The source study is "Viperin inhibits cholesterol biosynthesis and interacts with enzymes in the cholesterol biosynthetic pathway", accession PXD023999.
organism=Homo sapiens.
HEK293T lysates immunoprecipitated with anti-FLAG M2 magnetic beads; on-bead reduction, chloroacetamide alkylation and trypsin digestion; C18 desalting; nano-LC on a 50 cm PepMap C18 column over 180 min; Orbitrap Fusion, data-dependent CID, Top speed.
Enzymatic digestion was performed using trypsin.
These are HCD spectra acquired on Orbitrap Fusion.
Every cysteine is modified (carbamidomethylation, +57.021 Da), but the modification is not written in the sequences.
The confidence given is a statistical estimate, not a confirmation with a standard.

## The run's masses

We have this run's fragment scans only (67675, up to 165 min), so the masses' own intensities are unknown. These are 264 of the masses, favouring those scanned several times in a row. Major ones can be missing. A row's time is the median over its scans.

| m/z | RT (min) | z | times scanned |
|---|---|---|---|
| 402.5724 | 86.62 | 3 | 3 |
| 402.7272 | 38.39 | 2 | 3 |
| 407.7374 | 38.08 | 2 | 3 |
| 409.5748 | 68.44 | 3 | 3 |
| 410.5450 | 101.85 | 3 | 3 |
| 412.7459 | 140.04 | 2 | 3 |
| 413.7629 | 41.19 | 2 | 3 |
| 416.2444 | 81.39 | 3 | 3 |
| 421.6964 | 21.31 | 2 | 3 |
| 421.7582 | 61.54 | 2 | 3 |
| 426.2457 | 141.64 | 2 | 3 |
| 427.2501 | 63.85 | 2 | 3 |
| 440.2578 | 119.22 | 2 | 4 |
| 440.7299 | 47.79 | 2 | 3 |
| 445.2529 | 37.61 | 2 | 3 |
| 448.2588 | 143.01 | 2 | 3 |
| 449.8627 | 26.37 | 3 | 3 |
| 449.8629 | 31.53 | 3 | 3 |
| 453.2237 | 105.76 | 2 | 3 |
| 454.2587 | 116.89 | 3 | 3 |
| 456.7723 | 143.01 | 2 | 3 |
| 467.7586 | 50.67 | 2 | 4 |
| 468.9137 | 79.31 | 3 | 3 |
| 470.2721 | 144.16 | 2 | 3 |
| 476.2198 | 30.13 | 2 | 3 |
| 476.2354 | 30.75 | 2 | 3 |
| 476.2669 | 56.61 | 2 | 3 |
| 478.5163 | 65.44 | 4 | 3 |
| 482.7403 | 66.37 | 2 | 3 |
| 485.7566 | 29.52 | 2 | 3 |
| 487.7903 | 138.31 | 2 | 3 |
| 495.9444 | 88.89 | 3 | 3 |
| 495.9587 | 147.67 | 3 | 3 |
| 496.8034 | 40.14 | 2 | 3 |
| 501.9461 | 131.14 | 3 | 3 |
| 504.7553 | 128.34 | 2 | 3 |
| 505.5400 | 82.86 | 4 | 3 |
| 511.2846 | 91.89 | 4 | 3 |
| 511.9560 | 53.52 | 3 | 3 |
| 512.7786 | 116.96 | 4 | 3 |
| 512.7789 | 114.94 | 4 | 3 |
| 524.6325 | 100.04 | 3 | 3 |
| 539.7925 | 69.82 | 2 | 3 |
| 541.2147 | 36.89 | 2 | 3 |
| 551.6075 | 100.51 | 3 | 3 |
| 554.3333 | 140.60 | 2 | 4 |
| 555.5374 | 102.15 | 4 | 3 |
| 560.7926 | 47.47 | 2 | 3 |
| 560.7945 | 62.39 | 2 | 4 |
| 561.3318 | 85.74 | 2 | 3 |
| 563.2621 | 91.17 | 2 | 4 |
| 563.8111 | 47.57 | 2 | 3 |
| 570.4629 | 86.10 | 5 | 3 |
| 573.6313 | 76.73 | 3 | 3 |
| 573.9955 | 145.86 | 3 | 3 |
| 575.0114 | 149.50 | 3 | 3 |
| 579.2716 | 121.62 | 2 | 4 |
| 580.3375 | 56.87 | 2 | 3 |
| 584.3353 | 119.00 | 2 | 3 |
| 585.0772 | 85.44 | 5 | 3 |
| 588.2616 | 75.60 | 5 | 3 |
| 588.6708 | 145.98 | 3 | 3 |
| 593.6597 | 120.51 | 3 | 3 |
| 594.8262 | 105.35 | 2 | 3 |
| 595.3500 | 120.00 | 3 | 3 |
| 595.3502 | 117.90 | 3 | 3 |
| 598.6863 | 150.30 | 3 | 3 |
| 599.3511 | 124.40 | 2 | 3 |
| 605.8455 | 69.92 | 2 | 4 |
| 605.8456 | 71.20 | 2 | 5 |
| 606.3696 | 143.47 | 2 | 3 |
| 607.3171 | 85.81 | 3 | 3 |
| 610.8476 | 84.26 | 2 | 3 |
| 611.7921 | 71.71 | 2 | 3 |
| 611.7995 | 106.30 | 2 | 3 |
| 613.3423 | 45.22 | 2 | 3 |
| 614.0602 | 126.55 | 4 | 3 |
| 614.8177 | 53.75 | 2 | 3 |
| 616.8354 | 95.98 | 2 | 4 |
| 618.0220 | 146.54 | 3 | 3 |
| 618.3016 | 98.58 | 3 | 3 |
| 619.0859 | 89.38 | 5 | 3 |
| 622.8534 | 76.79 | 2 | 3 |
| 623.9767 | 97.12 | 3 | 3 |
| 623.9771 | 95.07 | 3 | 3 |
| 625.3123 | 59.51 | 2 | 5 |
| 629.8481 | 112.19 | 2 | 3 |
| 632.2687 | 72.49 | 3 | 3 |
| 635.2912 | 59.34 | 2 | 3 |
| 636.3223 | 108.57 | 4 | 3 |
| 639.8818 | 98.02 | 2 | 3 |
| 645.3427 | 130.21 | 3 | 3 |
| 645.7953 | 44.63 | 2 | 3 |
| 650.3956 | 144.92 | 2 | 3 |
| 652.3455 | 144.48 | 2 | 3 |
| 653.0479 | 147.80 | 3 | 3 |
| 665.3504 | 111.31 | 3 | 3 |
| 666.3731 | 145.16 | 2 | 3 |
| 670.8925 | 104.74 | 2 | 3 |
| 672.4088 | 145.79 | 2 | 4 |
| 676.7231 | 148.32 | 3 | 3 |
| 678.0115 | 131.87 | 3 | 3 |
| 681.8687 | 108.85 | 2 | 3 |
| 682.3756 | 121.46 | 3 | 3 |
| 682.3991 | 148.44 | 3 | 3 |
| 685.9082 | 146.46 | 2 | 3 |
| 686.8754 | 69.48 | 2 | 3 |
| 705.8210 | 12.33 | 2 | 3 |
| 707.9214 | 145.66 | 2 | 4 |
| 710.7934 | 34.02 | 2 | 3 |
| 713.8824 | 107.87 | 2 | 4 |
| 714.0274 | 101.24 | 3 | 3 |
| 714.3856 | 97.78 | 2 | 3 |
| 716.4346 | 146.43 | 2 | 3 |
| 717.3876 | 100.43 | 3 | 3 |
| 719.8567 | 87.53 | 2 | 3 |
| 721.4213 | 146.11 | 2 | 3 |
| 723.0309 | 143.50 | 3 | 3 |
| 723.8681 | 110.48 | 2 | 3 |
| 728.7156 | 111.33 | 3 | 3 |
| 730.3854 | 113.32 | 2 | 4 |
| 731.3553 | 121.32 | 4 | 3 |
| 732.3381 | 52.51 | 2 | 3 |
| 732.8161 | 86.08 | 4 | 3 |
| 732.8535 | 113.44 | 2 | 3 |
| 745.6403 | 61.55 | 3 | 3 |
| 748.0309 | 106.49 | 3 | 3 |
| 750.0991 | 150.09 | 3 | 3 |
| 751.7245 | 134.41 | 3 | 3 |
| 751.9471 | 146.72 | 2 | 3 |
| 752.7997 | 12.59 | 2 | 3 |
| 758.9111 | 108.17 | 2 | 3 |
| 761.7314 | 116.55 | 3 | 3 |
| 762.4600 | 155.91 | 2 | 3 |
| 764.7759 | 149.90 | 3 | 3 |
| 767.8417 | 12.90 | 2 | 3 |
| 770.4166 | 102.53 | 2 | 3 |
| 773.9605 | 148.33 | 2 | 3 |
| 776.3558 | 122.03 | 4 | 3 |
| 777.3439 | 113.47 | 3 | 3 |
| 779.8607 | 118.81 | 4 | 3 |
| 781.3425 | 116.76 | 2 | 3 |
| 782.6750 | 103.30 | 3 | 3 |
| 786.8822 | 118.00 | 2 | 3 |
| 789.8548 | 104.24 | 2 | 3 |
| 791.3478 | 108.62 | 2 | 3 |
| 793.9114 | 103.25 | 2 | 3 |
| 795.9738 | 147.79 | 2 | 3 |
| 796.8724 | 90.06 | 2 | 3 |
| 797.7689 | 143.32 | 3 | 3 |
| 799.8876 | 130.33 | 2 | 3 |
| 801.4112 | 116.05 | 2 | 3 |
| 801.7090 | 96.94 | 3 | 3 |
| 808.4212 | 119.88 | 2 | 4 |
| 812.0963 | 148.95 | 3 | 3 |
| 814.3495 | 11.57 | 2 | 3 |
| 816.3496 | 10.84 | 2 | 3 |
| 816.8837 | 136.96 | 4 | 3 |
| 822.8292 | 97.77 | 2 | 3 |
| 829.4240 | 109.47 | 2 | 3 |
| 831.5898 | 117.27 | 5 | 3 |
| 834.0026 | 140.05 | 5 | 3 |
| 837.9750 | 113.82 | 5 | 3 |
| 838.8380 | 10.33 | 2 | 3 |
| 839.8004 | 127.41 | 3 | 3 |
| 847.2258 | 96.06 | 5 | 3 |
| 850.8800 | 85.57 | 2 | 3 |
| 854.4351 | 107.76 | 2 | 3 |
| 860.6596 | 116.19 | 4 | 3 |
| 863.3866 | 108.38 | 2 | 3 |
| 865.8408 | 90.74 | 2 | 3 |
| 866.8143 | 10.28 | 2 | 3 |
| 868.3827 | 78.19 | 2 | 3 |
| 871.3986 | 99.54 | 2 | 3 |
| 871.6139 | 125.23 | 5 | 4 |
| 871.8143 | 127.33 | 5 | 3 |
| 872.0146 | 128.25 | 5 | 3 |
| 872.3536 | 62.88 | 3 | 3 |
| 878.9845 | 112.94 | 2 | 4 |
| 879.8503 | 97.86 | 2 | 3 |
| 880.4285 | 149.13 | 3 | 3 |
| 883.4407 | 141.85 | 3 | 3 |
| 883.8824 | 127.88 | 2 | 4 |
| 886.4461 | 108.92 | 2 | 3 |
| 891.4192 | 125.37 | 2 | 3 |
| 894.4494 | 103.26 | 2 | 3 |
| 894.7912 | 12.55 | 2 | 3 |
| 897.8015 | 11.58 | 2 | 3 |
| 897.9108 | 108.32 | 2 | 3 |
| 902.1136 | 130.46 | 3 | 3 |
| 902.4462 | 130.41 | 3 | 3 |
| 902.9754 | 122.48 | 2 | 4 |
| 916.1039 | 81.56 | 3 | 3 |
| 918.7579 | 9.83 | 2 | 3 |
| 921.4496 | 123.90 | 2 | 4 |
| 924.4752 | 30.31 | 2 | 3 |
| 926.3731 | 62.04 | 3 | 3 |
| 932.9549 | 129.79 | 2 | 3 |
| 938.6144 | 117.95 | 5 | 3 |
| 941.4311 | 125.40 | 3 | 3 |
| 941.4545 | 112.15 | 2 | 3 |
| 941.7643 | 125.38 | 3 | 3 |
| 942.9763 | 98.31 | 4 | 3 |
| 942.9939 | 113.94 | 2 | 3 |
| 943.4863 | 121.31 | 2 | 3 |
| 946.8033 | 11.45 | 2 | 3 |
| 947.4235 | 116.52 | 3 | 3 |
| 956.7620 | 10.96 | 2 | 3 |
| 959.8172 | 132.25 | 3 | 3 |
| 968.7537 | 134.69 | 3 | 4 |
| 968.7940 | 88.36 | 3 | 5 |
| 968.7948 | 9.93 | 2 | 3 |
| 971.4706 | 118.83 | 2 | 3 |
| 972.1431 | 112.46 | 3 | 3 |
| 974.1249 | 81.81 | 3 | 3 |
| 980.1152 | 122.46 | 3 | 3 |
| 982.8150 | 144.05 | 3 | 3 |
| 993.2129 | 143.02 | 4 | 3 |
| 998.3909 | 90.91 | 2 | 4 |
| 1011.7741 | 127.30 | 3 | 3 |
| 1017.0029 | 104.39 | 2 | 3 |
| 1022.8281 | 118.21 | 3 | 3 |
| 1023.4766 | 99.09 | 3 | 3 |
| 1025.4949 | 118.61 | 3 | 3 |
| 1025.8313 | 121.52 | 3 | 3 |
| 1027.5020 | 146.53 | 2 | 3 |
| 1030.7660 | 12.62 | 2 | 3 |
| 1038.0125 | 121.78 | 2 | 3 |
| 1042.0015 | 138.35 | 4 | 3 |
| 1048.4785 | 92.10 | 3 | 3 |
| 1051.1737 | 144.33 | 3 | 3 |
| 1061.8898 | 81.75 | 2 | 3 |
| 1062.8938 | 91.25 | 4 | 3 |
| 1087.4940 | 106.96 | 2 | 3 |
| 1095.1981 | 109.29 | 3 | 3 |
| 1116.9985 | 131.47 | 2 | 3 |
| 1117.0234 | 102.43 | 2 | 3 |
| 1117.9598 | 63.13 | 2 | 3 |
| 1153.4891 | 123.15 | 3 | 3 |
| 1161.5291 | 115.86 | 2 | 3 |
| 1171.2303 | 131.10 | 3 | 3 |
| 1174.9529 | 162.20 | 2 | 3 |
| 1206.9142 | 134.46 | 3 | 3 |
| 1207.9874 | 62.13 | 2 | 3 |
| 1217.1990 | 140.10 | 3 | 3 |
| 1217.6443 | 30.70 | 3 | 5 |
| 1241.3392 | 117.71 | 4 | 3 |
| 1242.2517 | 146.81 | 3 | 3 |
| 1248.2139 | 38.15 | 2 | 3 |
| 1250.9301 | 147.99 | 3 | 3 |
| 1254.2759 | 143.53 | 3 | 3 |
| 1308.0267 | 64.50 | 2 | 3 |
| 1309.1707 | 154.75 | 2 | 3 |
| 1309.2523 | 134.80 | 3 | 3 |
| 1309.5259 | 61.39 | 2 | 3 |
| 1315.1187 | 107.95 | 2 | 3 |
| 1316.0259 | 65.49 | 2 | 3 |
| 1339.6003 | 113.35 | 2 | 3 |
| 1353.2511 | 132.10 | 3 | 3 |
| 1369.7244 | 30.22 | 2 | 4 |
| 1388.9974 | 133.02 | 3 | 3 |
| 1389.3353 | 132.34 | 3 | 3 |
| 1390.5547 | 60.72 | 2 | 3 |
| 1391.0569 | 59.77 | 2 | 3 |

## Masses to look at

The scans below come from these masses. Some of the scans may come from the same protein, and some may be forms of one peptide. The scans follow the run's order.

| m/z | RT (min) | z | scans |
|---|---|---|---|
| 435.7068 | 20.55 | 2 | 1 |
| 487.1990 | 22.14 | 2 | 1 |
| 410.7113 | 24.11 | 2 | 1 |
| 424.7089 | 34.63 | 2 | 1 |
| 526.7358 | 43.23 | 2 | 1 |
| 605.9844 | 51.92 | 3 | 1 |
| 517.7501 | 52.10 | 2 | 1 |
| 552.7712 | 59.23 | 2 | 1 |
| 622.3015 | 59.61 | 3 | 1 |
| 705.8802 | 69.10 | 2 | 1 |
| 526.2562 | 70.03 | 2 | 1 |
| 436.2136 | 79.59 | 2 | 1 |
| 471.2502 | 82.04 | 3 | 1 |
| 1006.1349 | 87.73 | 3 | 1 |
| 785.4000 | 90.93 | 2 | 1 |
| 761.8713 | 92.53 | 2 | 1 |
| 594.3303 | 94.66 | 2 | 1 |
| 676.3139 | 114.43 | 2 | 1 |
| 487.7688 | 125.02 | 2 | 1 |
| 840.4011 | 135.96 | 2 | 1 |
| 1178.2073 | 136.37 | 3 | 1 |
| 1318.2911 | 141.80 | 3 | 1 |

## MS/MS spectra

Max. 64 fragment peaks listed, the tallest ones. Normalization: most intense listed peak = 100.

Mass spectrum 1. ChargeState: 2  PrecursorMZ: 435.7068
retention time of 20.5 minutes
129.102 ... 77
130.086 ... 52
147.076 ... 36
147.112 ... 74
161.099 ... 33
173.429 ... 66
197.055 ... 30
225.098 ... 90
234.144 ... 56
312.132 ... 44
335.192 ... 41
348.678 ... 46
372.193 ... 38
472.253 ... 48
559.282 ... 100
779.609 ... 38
Best hit: SSHSHTSK - very strong, 99%
Identified fragments:
m/z 129.102: y1-H2O
m/z 130.086: y1-NH3
m/z 147.076: a2
m/z 147.112: y1
m/z 225.098: internal SH
m/z 234.144: y2
m/z 312.132: b3
m/z 335.192: y3
m/z 348.678: y6(2+)
m/z 472.253: y4
m/z 559.282: y5

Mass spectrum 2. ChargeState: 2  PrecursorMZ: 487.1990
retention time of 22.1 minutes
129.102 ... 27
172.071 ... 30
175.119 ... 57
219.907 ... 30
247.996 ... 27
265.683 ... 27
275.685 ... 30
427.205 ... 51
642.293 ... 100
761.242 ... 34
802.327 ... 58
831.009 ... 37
Best hit: GNCSQHDR - very strong, 99%
Identified fragments:
m/z 172.071: b2
m/z 175.119: y1
m/z 427.205: y3
m/z 642.293: y5
m/z 802.327: y6

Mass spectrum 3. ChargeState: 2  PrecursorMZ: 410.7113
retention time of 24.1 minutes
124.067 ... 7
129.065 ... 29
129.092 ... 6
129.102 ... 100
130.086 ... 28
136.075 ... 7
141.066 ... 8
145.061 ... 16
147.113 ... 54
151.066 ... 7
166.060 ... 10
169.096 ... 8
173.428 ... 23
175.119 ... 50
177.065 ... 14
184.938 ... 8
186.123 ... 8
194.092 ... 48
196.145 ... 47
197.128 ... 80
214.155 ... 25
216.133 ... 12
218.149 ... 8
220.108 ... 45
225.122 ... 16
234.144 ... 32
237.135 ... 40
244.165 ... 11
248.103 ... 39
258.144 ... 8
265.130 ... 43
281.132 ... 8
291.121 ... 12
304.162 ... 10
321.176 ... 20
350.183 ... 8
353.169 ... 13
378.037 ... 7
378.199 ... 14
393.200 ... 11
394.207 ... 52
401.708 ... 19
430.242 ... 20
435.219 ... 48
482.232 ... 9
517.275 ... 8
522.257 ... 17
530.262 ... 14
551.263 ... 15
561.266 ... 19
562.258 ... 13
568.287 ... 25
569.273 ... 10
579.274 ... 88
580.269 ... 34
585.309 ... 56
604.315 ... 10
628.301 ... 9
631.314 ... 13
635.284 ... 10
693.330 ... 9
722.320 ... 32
Best hit: QIGSGGSSK - very strong, 99%
Identified fragments:
m/z 129.102: y1-H2O
m/z 130.086: y1-NH3
m/z 147.113: y1
m/z 214.155: a2
m/z 216.133: y2-H2O
m/z 225.122: b2-NH3
m/z 234.144: y2
m/z 258.144: internal IGS
m/z 281.132: y7-H2O(2+)
m/z 321.176: y3
m/z 378.199: y4
m/z 401.708: precursor-H2O(2+)
m/z 435.219: y5
m/z 482.232: b6-H2O
m/z 522.257: y6
m/z 561.266: y7-H2O
m/z 569.273: b7-H2O
m/z 579.274: y7

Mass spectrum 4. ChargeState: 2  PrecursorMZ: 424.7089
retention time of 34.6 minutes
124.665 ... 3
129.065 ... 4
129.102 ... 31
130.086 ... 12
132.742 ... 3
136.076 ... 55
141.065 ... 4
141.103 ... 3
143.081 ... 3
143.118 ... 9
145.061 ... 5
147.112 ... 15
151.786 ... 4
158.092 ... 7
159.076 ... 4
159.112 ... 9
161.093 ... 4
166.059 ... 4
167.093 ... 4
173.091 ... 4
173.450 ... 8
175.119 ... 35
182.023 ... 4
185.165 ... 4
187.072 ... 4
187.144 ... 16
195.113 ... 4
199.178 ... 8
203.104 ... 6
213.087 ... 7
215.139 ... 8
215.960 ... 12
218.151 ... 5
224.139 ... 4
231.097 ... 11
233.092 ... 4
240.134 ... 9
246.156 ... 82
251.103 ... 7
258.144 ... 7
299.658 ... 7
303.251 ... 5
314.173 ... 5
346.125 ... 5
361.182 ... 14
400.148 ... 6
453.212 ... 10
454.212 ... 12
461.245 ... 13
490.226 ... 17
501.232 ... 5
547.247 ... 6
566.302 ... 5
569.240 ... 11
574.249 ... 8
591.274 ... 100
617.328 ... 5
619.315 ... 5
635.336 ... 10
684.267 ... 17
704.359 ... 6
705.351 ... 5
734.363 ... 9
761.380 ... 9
Best hit: SGITEDAR - very strong, 99%
Identified fragments:
m/z 145.061: b2
m/z 158.092: y1-NH3
m/z 159.076: internal DA-CO
m/z 175.119: y1
m/z 187.072: internal DA
m/z 187.144: internal IT-CO
m/z 203.104: internal TE-CO
m/z 213.087: internal TE-H2O
m/z 215.139: internal IT
m/z 231.097: internal TE
m/z 240.134: b3-H2O
m/z 246.156: y2
m/z 258.144: b3
m/z 346.125: internal TED
m/z 361.182: y3
m/z 490.226: y4
m/z 574.249: y5-NH3
m/z 591.274: y5
m/z 704.359: y6
m/z 761.380: y7

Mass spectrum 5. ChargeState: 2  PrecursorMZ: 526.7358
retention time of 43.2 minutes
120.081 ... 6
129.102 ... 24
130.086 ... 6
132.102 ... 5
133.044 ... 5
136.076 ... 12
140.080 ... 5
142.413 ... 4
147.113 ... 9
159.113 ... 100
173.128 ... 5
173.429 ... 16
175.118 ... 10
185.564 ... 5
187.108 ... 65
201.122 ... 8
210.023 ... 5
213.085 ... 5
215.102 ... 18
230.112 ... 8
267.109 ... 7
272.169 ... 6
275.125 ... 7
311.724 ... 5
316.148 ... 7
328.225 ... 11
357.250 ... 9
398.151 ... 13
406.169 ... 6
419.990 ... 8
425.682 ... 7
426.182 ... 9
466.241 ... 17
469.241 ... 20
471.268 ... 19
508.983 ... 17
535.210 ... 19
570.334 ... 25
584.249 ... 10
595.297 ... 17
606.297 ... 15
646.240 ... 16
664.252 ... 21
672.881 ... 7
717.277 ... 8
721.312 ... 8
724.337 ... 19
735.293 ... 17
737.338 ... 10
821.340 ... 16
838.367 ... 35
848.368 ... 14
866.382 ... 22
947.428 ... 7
Best hit: DVNEEYGAR - moderate, 70%; else anything else - very weak, 30%
Identified fragments:
m/z 136.076: imm. Y
m/z 175.118: y1
m/z 187.108: a2
m/z 215.102: b2
m/z 466.241: y4
m/z 724.337: y6
m/z 821.340: y7-NH3
m/z 838.367: y7

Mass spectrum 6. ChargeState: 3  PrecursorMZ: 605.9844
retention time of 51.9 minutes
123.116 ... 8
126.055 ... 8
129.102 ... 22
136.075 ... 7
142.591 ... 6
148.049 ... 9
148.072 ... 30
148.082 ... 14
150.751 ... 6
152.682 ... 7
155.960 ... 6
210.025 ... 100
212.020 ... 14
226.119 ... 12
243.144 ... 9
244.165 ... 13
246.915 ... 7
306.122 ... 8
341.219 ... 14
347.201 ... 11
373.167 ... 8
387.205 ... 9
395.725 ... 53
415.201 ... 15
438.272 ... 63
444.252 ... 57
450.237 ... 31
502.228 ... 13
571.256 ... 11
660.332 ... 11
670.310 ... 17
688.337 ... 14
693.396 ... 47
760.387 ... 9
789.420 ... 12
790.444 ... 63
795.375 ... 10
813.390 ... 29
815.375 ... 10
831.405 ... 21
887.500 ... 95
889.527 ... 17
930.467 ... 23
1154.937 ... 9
Best hit: none found
A peptide near this m/z would explain some peaks: NKPGPYSSVPPPSAPPPK [z=3] - b2 243.144, y2 244.165, y3 341.219, y4 438.272, y7 693.396, y8 790.444, b8 831.405, y9 887.500, b9 930.467

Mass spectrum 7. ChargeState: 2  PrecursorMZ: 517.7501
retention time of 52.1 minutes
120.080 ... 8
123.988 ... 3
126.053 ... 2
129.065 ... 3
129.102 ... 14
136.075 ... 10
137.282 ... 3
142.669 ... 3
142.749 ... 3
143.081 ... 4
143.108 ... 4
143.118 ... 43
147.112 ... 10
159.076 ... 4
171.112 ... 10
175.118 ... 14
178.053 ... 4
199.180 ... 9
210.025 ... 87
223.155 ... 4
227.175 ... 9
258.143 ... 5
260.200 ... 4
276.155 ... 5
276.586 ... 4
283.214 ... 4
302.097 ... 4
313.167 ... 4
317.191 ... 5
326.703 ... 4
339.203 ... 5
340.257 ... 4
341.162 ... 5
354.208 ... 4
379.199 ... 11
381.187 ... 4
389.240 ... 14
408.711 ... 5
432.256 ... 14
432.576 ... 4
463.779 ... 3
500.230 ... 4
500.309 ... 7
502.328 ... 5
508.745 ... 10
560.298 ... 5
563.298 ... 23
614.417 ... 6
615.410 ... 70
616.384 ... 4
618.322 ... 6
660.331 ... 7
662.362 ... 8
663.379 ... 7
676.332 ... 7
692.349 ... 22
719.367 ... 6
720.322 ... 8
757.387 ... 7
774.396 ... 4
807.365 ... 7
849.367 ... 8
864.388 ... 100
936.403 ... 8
Best hit: AVGDEMGTVR - very strong, 99%
Identified fragments:
m/z 143.118: a2
m/z 171.112: b2
m/z 175.118: y1
m/z 258.143: internal GTV
m/z 302.097: internal GDE
m/z 432.256: y4
m/z 508.745: precursor-H2O(2+)
m/z 563.298: y5
m/z 692.349: y6
m/z 807.365: y7
m/z 864.388: y8

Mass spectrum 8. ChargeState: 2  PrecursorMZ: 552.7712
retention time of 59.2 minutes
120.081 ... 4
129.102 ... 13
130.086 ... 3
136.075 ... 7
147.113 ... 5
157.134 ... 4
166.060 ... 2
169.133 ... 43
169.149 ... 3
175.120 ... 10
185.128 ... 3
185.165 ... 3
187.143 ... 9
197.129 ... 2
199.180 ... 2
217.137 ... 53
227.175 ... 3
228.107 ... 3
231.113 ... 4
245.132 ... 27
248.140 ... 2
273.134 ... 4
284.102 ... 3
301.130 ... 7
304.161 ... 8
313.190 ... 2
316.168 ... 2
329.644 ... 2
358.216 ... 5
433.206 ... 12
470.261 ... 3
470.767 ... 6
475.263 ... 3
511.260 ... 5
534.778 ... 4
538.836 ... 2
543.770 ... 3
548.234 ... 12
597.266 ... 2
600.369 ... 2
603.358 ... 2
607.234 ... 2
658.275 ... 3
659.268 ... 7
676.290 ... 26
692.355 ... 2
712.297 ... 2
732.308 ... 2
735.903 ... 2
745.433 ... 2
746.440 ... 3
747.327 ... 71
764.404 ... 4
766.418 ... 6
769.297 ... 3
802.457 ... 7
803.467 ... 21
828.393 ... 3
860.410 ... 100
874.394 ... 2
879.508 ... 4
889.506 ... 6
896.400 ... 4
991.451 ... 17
Best hit: LMLAQDEER - very strong, 99%
Identified fragments:
m/z 157.134: internal LA-CO
m/z 175.120: y1
m/z 185.128: internal LA
m/z 217.137: a2
m/z 245.132: b2
m/z 304.161: y2
m/z 313.190: internal LAQ
m/z 316.168: internal MLA
m/z 329.644: y5-H2O(2+)
m/z 358.216: b3
m/z 433.206: y3
m/z 543.770: precursor-H2O(2+)
m/z 548.234: y4
m/z 658.275: y5-H2O
m/z 659.268: y5-NH3
m/z 676.290: y5
m/z 747.327: y6
m/z 860.410: y7
m/z 991.451: y8

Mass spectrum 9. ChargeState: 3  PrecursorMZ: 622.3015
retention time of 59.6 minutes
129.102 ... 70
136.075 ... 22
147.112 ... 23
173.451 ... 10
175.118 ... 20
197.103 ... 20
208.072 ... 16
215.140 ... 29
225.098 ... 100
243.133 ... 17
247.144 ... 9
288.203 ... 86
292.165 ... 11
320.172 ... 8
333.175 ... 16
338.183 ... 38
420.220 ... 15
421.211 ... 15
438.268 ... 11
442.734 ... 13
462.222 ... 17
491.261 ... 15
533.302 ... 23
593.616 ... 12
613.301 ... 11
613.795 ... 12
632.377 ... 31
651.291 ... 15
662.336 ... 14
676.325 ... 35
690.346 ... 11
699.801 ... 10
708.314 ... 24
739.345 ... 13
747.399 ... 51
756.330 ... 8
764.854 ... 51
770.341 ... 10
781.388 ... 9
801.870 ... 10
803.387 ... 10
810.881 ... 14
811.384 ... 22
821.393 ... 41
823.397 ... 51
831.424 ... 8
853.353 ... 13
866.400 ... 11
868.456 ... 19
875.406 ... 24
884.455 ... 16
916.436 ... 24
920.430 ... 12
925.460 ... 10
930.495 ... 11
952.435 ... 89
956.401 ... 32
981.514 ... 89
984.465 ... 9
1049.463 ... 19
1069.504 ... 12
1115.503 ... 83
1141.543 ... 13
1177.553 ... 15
Best hit: unidentified
A peptide near this m/z would explain some peaks: SHLLNCCPHDVLSGTR [z=3] - y1 175.118, b2 225.098, b3 338.183, y4 420.220, y5 533.302, y6 632.377, y7 747.399, y8 884.455, y9 981.514, y10 1141.543

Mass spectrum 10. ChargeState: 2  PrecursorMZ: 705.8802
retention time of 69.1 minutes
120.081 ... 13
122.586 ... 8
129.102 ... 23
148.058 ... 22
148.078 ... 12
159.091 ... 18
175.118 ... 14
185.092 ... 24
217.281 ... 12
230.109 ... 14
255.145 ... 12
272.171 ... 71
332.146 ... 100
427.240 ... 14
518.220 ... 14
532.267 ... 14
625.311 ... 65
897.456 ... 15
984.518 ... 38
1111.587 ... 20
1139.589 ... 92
Best hit: VNGRPLEMIEPR - strong, 90%
Identified fragments:
m/z 175.118: y1
m/z 255.145: y2-NH3
m/z 272.171: y2
m/z 427.240: b4
m/z 897.456: b8
m/z 984.518: y8
m/z 1111.587: a10
m/z 1139.589: b10

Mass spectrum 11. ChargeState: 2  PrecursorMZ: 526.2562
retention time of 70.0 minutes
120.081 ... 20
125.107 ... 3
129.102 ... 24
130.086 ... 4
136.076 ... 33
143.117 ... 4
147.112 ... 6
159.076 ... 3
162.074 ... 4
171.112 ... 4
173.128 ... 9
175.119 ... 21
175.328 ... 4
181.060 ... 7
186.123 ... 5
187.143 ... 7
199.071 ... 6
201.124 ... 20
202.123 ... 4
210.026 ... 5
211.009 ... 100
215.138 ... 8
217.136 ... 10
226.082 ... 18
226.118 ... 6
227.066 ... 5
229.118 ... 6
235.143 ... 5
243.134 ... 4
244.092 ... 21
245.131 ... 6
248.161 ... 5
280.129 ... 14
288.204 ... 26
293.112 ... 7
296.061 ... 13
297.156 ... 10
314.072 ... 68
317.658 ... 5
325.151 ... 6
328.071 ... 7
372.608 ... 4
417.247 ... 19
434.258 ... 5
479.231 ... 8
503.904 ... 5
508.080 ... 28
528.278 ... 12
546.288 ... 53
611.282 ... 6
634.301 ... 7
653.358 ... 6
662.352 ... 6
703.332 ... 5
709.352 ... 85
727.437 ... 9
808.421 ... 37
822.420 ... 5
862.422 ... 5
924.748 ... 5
Best hit: ENVYEELR - very strong, 99%
Identified fragments:
m/z 136.076: imm. Y
m/z 175.119: y1
m/z 226.082: b2-H2O
m/z 227.066: b2-NH3
m/z 244.092: b2
m/z 288.204: y2
m/z 325.151: b3-H2O
m/z 417.247: y3
m/z 528.278: y4-H2O
m/z 546.288: y4
m/z 709.352: y5
m/z 808.421: y6

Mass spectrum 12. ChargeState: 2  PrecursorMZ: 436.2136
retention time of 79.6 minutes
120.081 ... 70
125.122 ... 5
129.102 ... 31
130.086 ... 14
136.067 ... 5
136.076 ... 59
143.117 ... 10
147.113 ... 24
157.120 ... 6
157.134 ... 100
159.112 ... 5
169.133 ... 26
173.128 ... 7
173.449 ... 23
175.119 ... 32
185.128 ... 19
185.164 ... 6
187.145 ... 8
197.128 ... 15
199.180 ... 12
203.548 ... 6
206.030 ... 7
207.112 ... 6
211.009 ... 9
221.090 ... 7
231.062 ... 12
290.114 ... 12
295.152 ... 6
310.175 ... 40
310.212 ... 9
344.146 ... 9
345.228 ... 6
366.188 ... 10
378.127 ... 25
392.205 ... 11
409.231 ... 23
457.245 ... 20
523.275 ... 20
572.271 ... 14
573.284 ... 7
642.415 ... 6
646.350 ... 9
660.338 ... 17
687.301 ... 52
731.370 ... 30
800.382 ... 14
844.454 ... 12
Best hit: ALDDFYK - very strong, 99%
Identified fragments:
m/z 120.081: imm. F
m/z 129.102: y1-H2O
m/z 130.086: y1-NH3
m/z 136.076: imm. Y
m/z 147.113: y1
m/z 157.134: a2
m/z 185.128: b2
m/z 231.062: internal DD
m/z 310.175: y2
m/z 344.146: internal LDD
m/z 378.127: internal DDF
m/z 457.245: y3
m/z 572.271: y4
m/z 687.301: y5
m/z 800.382: y6

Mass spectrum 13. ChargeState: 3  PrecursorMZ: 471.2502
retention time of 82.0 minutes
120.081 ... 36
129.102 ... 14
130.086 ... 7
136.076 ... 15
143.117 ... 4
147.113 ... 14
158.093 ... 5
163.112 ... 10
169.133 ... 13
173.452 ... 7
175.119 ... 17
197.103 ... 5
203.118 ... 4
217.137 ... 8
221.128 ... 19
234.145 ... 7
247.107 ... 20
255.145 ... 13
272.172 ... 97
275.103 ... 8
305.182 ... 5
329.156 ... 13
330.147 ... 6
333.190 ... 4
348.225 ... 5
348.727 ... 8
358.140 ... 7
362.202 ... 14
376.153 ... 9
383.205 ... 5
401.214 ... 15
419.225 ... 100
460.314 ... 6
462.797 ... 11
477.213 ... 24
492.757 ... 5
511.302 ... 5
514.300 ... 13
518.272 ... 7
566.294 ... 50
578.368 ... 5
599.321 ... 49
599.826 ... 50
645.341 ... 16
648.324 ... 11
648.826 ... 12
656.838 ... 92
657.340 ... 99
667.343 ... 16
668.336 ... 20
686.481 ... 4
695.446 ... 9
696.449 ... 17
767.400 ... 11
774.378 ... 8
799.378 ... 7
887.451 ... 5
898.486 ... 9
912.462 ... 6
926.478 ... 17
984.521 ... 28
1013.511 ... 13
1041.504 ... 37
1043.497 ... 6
Compared with scan 10, this peptide measures about 0.98 Da heavier. Shared peaks include that scan's y1, y2 and y8.
Best hit: VN[Deamidated]GRPLEMIEPR - strong, 90%
Identified fragments:
m/z 158.093: y1-NH3
m/z 175.119: y1
m/z 255.145: y2-NH3
m/z 272.172: y2
m/z 329.156: internal N[Deamidated]GR
m/z 383.205: y3-H2O
m/z 401.214: y3
m/z 492.757: y8(2+)
m/z 514.300: y4
m/z 599.321: y10(2+)
m/z 599.826: y10(2+) M+1
m/z 645.341: y5
m/z 648.324: y11-NH3(2+)
m/z 648.826: y11-NH3(2+) M+1
m/z 656.838: y11(2+)
m/z 657.340: y11(2+) M+1
m/z 767.400: b7
m/z 774.378: y6
m/z 887.451: y7
m/z 984.521: y8

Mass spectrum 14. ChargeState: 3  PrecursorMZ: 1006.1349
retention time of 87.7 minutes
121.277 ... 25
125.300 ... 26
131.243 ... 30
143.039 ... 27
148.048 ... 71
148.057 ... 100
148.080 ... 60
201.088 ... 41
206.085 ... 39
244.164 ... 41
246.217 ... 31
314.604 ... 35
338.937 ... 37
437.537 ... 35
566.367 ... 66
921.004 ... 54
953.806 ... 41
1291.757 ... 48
Best hit: none found

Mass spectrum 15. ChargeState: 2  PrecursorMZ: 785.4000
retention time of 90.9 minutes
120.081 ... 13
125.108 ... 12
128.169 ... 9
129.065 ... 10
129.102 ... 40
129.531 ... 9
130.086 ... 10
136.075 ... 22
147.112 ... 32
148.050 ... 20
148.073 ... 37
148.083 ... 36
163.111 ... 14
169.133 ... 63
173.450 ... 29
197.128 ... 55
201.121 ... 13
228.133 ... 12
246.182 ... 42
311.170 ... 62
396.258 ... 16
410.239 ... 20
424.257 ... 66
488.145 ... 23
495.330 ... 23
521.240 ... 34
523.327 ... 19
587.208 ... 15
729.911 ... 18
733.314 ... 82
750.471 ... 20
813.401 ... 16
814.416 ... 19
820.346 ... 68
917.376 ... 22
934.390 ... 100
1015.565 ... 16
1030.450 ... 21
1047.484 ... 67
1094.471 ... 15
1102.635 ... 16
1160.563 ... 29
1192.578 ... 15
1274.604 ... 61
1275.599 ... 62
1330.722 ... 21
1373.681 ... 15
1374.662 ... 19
Best hit: VPVNLLNSPDCDVK - very strong, 99%
Identified fragments:
m/z 129.102: y1-H2O
m/z 130.086: y1-NH3
m/z 147.112: y1
m/z 169.133: a2
m/z 197.128: b2
m/z 228.133: internal NL
m/z 246.182: y2
m/z 311.170: internal PVN
m/z 410.239: b4
m/z 424.257: internal PVNL
m/z 488.145: internal PDCD
m/z 495.330: a5
m/z 521.240: y4
m/z 523.327: b5
m/z 587.208: internal PDCDV
m/z 733.314: y6
m/z 820.346: y7
m/z 917.376: y8-NH3
m/z 934.390: y8
m/z 1030.450: y9-NH3
m/z 1047.484: y9
m/z 1160.563: y10
m/z 1192.578: b11-NH3
m/z 1274.604: y11
m/z 1275.599: y11 M+1
m/z 1373.681: y12

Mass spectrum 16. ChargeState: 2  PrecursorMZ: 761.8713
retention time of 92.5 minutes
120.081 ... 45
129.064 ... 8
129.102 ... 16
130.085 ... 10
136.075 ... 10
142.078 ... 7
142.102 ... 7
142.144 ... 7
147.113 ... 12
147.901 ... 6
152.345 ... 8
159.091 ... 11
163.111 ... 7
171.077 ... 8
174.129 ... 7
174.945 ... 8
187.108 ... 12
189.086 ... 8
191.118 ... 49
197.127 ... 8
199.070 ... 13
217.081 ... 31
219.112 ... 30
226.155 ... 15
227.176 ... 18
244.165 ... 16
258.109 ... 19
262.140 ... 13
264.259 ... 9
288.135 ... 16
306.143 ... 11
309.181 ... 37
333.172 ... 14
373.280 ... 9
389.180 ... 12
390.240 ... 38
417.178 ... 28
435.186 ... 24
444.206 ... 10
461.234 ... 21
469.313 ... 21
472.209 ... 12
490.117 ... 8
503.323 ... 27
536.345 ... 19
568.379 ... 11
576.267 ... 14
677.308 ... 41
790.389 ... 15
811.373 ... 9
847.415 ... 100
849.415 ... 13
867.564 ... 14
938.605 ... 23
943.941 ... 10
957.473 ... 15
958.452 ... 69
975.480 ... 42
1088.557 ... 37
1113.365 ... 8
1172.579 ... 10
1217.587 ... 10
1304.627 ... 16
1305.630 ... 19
Best hit: AFSEIQGLTDQADK - very strong, 99%
Identified fragments:
m/z 120.081: imm. F
m/z 129.102: y1-H2O
m/z 130.085: y1-NH3
m/z 147.113: y1
m/z 189.086: internal SE-CO
m/z 191.118: a2
m/z 199.070: internal SE-H2O
m/z 217.081: internal SE
m/z 219.112: b2
m/z 262.140: y2
m/z 288.135: b3-H2O
m/z 306.143: b3
m/z 333.172: y3
m/z 417.178: b4-H2O
m/z 435.186: b4
m/z 444.206: y4-NH3
m/z 461.234: y4
m/z 576.267: y5
m/z 677.308: y6
m/z 790.389: y7
m/z 847.415: y8
m/z 957.473: y9-H2O
m/z 958.452: y9-NH3
m/z 975.480: y9
m/z 1088.557: y10
m/z 1217.587: y11
m/z 1304.627: y12
m/z 1305.630: y12 M+1

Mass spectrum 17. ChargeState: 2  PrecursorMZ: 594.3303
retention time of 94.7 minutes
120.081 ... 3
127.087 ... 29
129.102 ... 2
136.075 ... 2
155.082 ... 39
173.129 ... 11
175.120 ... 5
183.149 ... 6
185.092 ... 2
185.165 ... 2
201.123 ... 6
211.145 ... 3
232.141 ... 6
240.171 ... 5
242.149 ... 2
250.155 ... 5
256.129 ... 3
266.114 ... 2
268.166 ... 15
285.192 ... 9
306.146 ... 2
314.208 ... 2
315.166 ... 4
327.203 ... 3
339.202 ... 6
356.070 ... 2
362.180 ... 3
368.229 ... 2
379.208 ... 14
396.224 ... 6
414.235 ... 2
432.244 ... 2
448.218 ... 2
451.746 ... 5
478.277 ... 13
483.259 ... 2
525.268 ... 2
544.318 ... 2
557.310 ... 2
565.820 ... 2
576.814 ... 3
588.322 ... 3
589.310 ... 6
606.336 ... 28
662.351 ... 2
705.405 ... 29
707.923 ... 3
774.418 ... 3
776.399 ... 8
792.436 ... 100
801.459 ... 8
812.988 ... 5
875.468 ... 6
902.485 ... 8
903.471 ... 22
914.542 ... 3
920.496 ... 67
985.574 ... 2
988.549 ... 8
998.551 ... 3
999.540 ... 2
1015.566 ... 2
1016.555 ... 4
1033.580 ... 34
Best hit: GPLQSVQVFGR - very strong, 99%
Identified fragments:
m/z 120.081: imm. F
m/z 127.087: a2
m/z 155.082: b2
m/z 175.120: y1
m/z 183.149: internal PL-CO
m/z 211.145: internal PL
m/z 232.141: y2
m/z 240.171: a3
m/z 242.149: internal LQ
m/z 250.155: b3-H2O
m/z 268.166: b3
m/z 315.166: internal QSV
m/z 327.203: internal VQV
m/z 339.202: internal PLQ
m/z 362.180: y3-NH3
m/z 368.229: a4
m/z 379.208: y3
m/z 396.224: b4
m/z 414.235: internal SVQV
m/z 451.746: y8-H2O(2+)
m/z 478.277: y4
m/z 483.259: b5
m/z 557.310: y10-NH3(2+)
m/z 565.820: y10(2+)
m/z 589.310: y5-NH3
m/z 606.336: y5
m/z 705.405: y6
m/z 792.436: y7
m/z 902.485: y8-H2O
m/z 903.471: y8-NH3
m/z 920.496: y8
m/z 1015.566: y9-H2O
m/z 1016.555: y9-NH3
m/z 1033.580: y9

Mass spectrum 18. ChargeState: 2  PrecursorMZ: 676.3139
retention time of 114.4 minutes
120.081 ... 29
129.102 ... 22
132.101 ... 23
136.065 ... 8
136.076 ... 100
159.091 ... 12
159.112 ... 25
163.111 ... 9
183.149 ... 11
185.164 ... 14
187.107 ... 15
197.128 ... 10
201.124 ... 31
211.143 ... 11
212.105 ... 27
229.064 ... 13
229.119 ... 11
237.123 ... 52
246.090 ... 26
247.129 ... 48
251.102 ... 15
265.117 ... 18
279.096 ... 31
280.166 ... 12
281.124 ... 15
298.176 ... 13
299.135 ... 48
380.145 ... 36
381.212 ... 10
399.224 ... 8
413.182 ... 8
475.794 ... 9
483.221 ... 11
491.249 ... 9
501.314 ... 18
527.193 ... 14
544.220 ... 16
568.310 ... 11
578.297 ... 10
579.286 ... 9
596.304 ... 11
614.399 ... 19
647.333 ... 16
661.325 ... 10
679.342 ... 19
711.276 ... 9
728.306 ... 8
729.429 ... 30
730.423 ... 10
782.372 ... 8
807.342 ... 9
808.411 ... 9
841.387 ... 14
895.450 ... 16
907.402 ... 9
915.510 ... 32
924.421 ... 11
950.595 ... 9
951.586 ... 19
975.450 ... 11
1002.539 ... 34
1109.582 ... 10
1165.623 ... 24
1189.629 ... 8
Best hit: MNPNSPSITYDI - very strong, 99%
Identified fragments:
m/z 132.101: y1
m/z 136.076: imm. Y
m/z 229.064: b2-NH3
m/z 229.119: y2-H2O
m/z 246.090: b2
m/z 247.129: y2
m/z 280.166: internal PSI-H2O
m/z 281.124: internal PNS-H2O
m/z 298.176: internal PSI
m/z 299.135: internal PNS
m/z 380.145: internal TYD
m/z 399.224: internal PSIT
m/z 413.182: internal NPNS
m/z 483.221: internal PNSPS
m/z 527.193: b5-NH3
m/z 544.220: b5
m/z 596.304: internal PNSPSI
m/z 711.276: b7-NH3
m/z 728.306: b7
m/z 808.411: y7
m/z 841.387: b8
m/z 895.450: y8
m/z 924.421: b9-H2O

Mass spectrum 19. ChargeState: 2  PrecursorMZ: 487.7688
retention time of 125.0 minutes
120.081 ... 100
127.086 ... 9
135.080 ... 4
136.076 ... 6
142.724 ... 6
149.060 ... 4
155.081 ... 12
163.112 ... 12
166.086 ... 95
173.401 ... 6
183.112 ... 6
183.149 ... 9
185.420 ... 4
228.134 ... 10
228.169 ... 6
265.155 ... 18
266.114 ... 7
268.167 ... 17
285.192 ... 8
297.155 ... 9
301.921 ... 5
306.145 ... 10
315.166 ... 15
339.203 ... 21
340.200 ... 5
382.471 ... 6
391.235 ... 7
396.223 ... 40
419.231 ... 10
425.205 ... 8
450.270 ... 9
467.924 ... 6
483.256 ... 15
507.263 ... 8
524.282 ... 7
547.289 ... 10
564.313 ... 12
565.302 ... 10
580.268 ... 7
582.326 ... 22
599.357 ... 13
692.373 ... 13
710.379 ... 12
Relative to scan 17, the neutral mass is about 213.12 Da lighter. The peaks in common include scan 17's b2, b3, b4 and b5. Shifted by that mass: that scan's y3 to 166.086 (y1 here), y4 to 265.155 (y2 here).
Best hit: GPLQSVQVF - very strong, 99%
Identified fragments:
m/z 120.081: imm. F
m/z 127.086: a2
m/z 155.081: b2
m/z 166.086: y1
m/z 228.134: internal VQ
m/z 265.155: y2
m/z 268.167: b3
m/z 297.155: internal QSV-H2O
m/z 315.166: internal QSV
m/z 339.203: internal PLQ
m/z 396.223: b4
m/z 483.256: b5
m/z 564.313: b6-H2O
m/z 565.302: b6-NH3
m/z 582.326: b6
m/z 692.373: b7-H2O
m/z 710.379: b7

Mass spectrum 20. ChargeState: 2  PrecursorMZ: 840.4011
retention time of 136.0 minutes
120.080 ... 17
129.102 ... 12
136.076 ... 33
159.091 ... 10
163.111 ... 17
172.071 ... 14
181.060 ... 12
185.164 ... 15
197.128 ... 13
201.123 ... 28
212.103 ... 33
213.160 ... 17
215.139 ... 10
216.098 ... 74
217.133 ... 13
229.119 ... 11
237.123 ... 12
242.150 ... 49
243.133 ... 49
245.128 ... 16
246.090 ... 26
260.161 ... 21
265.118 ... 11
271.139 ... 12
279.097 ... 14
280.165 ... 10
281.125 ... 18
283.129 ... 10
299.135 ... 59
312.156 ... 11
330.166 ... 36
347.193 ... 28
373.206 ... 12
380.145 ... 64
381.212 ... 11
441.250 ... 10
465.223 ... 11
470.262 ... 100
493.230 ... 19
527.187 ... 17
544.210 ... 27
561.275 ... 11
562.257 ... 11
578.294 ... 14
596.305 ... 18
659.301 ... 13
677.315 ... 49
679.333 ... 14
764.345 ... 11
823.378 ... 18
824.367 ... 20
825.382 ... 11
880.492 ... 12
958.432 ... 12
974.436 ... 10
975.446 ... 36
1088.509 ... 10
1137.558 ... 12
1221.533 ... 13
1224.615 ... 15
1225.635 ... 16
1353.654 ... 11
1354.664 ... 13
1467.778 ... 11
Best hit: MNPNSPSITYDISQL - strong, 85%; else anything else - very weak, 15%
Identified fragments:
m/z 136.076: imm. Y
m/z 242.150: y2-H2O
m/z 243.133: y2-NH3
m/z 246.090: b2
m/z 260.161: y2
m/z 281.125: internal PNS-H2O
m/z 299.135: internal PNS
m/z 330.166: y3-NH3
m/z 347.193: y3
m/z 380.145: internal TYD
m/z 493.230: internal ITYD
m/z 527.187: b5-NH3
m/z 544.210: b5
m/z 596.305: internal PNSPSI
m/z 677.315: internal PSITYD
m/z 823.378: b8-H2O
m/z 824.367: b8-NH3

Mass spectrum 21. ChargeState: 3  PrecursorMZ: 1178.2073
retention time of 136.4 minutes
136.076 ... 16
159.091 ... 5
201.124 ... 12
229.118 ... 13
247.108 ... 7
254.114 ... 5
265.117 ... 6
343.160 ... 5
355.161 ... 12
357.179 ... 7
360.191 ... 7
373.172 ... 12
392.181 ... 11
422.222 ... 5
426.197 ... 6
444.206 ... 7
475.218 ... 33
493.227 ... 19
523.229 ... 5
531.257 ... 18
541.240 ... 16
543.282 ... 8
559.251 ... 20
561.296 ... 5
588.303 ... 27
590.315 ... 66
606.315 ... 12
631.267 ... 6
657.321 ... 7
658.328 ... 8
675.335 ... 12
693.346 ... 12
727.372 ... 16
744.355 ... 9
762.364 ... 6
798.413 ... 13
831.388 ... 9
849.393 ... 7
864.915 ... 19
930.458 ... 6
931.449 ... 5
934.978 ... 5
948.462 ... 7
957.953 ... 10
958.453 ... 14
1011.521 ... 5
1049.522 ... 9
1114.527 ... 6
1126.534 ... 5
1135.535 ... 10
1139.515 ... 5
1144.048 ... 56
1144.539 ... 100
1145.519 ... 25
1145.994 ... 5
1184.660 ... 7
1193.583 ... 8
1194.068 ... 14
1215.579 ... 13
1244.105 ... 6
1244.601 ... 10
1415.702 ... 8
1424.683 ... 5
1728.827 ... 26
Best hit: not identified

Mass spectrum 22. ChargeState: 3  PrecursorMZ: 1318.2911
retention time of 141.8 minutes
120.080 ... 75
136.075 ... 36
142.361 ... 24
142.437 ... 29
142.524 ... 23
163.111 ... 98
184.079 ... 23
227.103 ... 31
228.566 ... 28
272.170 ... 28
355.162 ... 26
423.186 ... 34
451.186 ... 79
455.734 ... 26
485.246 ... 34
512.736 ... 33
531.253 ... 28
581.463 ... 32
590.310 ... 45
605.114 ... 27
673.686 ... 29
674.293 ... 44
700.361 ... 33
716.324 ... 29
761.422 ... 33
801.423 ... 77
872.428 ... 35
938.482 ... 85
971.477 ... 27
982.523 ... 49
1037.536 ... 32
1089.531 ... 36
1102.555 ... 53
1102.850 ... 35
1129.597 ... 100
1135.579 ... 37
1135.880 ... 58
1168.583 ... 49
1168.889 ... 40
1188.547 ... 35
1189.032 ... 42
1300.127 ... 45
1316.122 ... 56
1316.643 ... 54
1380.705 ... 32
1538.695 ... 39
Best hit: no confident match

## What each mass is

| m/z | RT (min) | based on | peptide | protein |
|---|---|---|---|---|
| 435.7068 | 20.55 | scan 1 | SSHSHTSK | PPIL4 |
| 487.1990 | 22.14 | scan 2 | GNCSQHDR | PELO |
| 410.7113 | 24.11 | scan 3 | QIGSGGSSK | TTK |
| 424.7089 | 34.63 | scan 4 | SGITEDAR | MGA |
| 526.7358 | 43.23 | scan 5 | DVNEEYGAR (uncertain) | MGA, if the peptide is right |
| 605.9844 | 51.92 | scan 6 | unknown | - |
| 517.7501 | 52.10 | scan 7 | AVGDEMGTVR | STK4 |
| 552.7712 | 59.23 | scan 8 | LMLAQDEER | XPOT |
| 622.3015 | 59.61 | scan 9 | unknown | - |
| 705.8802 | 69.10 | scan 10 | VNGRPLEMIEPR | RPS16 |
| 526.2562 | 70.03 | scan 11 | ENVYEELR | SMARCA1 |
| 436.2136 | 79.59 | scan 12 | ALDDFYK | PELO |
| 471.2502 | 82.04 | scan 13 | VN[Deamidated]GRPLEMIEPR | RPS16 |
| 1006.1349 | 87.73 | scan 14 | unknown | - |
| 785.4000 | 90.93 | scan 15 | VPVNLLNSPDCDVK | TTK |
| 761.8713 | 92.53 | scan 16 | AFSEIQGLTDQADK | MGA |
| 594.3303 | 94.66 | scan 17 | GPLQSVQVFGR | RPS16 |
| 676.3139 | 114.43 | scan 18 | MNPNSPSITYDI | ERH |
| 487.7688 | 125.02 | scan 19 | GPLQSVQVF | RPS16 |
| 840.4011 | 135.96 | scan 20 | MNPNSPSITYDISQL | ERH |
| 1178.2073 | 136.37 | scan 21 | unknown | - |
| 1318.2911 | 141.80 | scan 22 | unknown | - |

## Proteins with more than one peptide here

- Scans 2 and 12: 2 peptides of Protein pelota homolog (PELO, Q9BRX2). These scans cover residues 173-180 and 277-283 of its 385 residues.
- Scans 3 and 15: 2 peptides of Dual specificity protein kinase TTK (TTK, P33981). These scans cover residues 274-287 and 530-538 of its 857 residues.
- Scans 4 and 16: 2 peptides of MAX gene-associated protein (MGA, Q8IWI9). These scans cover residues 2228-2235 and 2467-2480 of its 3065 residues. Scan 5 may belong here too.
- Scans 10, 13, 17 and 19: 3 peptides of Small ribosomal subunit protein uS9 (RPS16, P62249). These scans cover residues 5-15 and 34-45 of its 146 residues.
- Scans 18 and 20: 2 peptides of Enhancer of rudimentary homolog (ERH, P84090). These scans cover residues 43-57 of its 104 residues.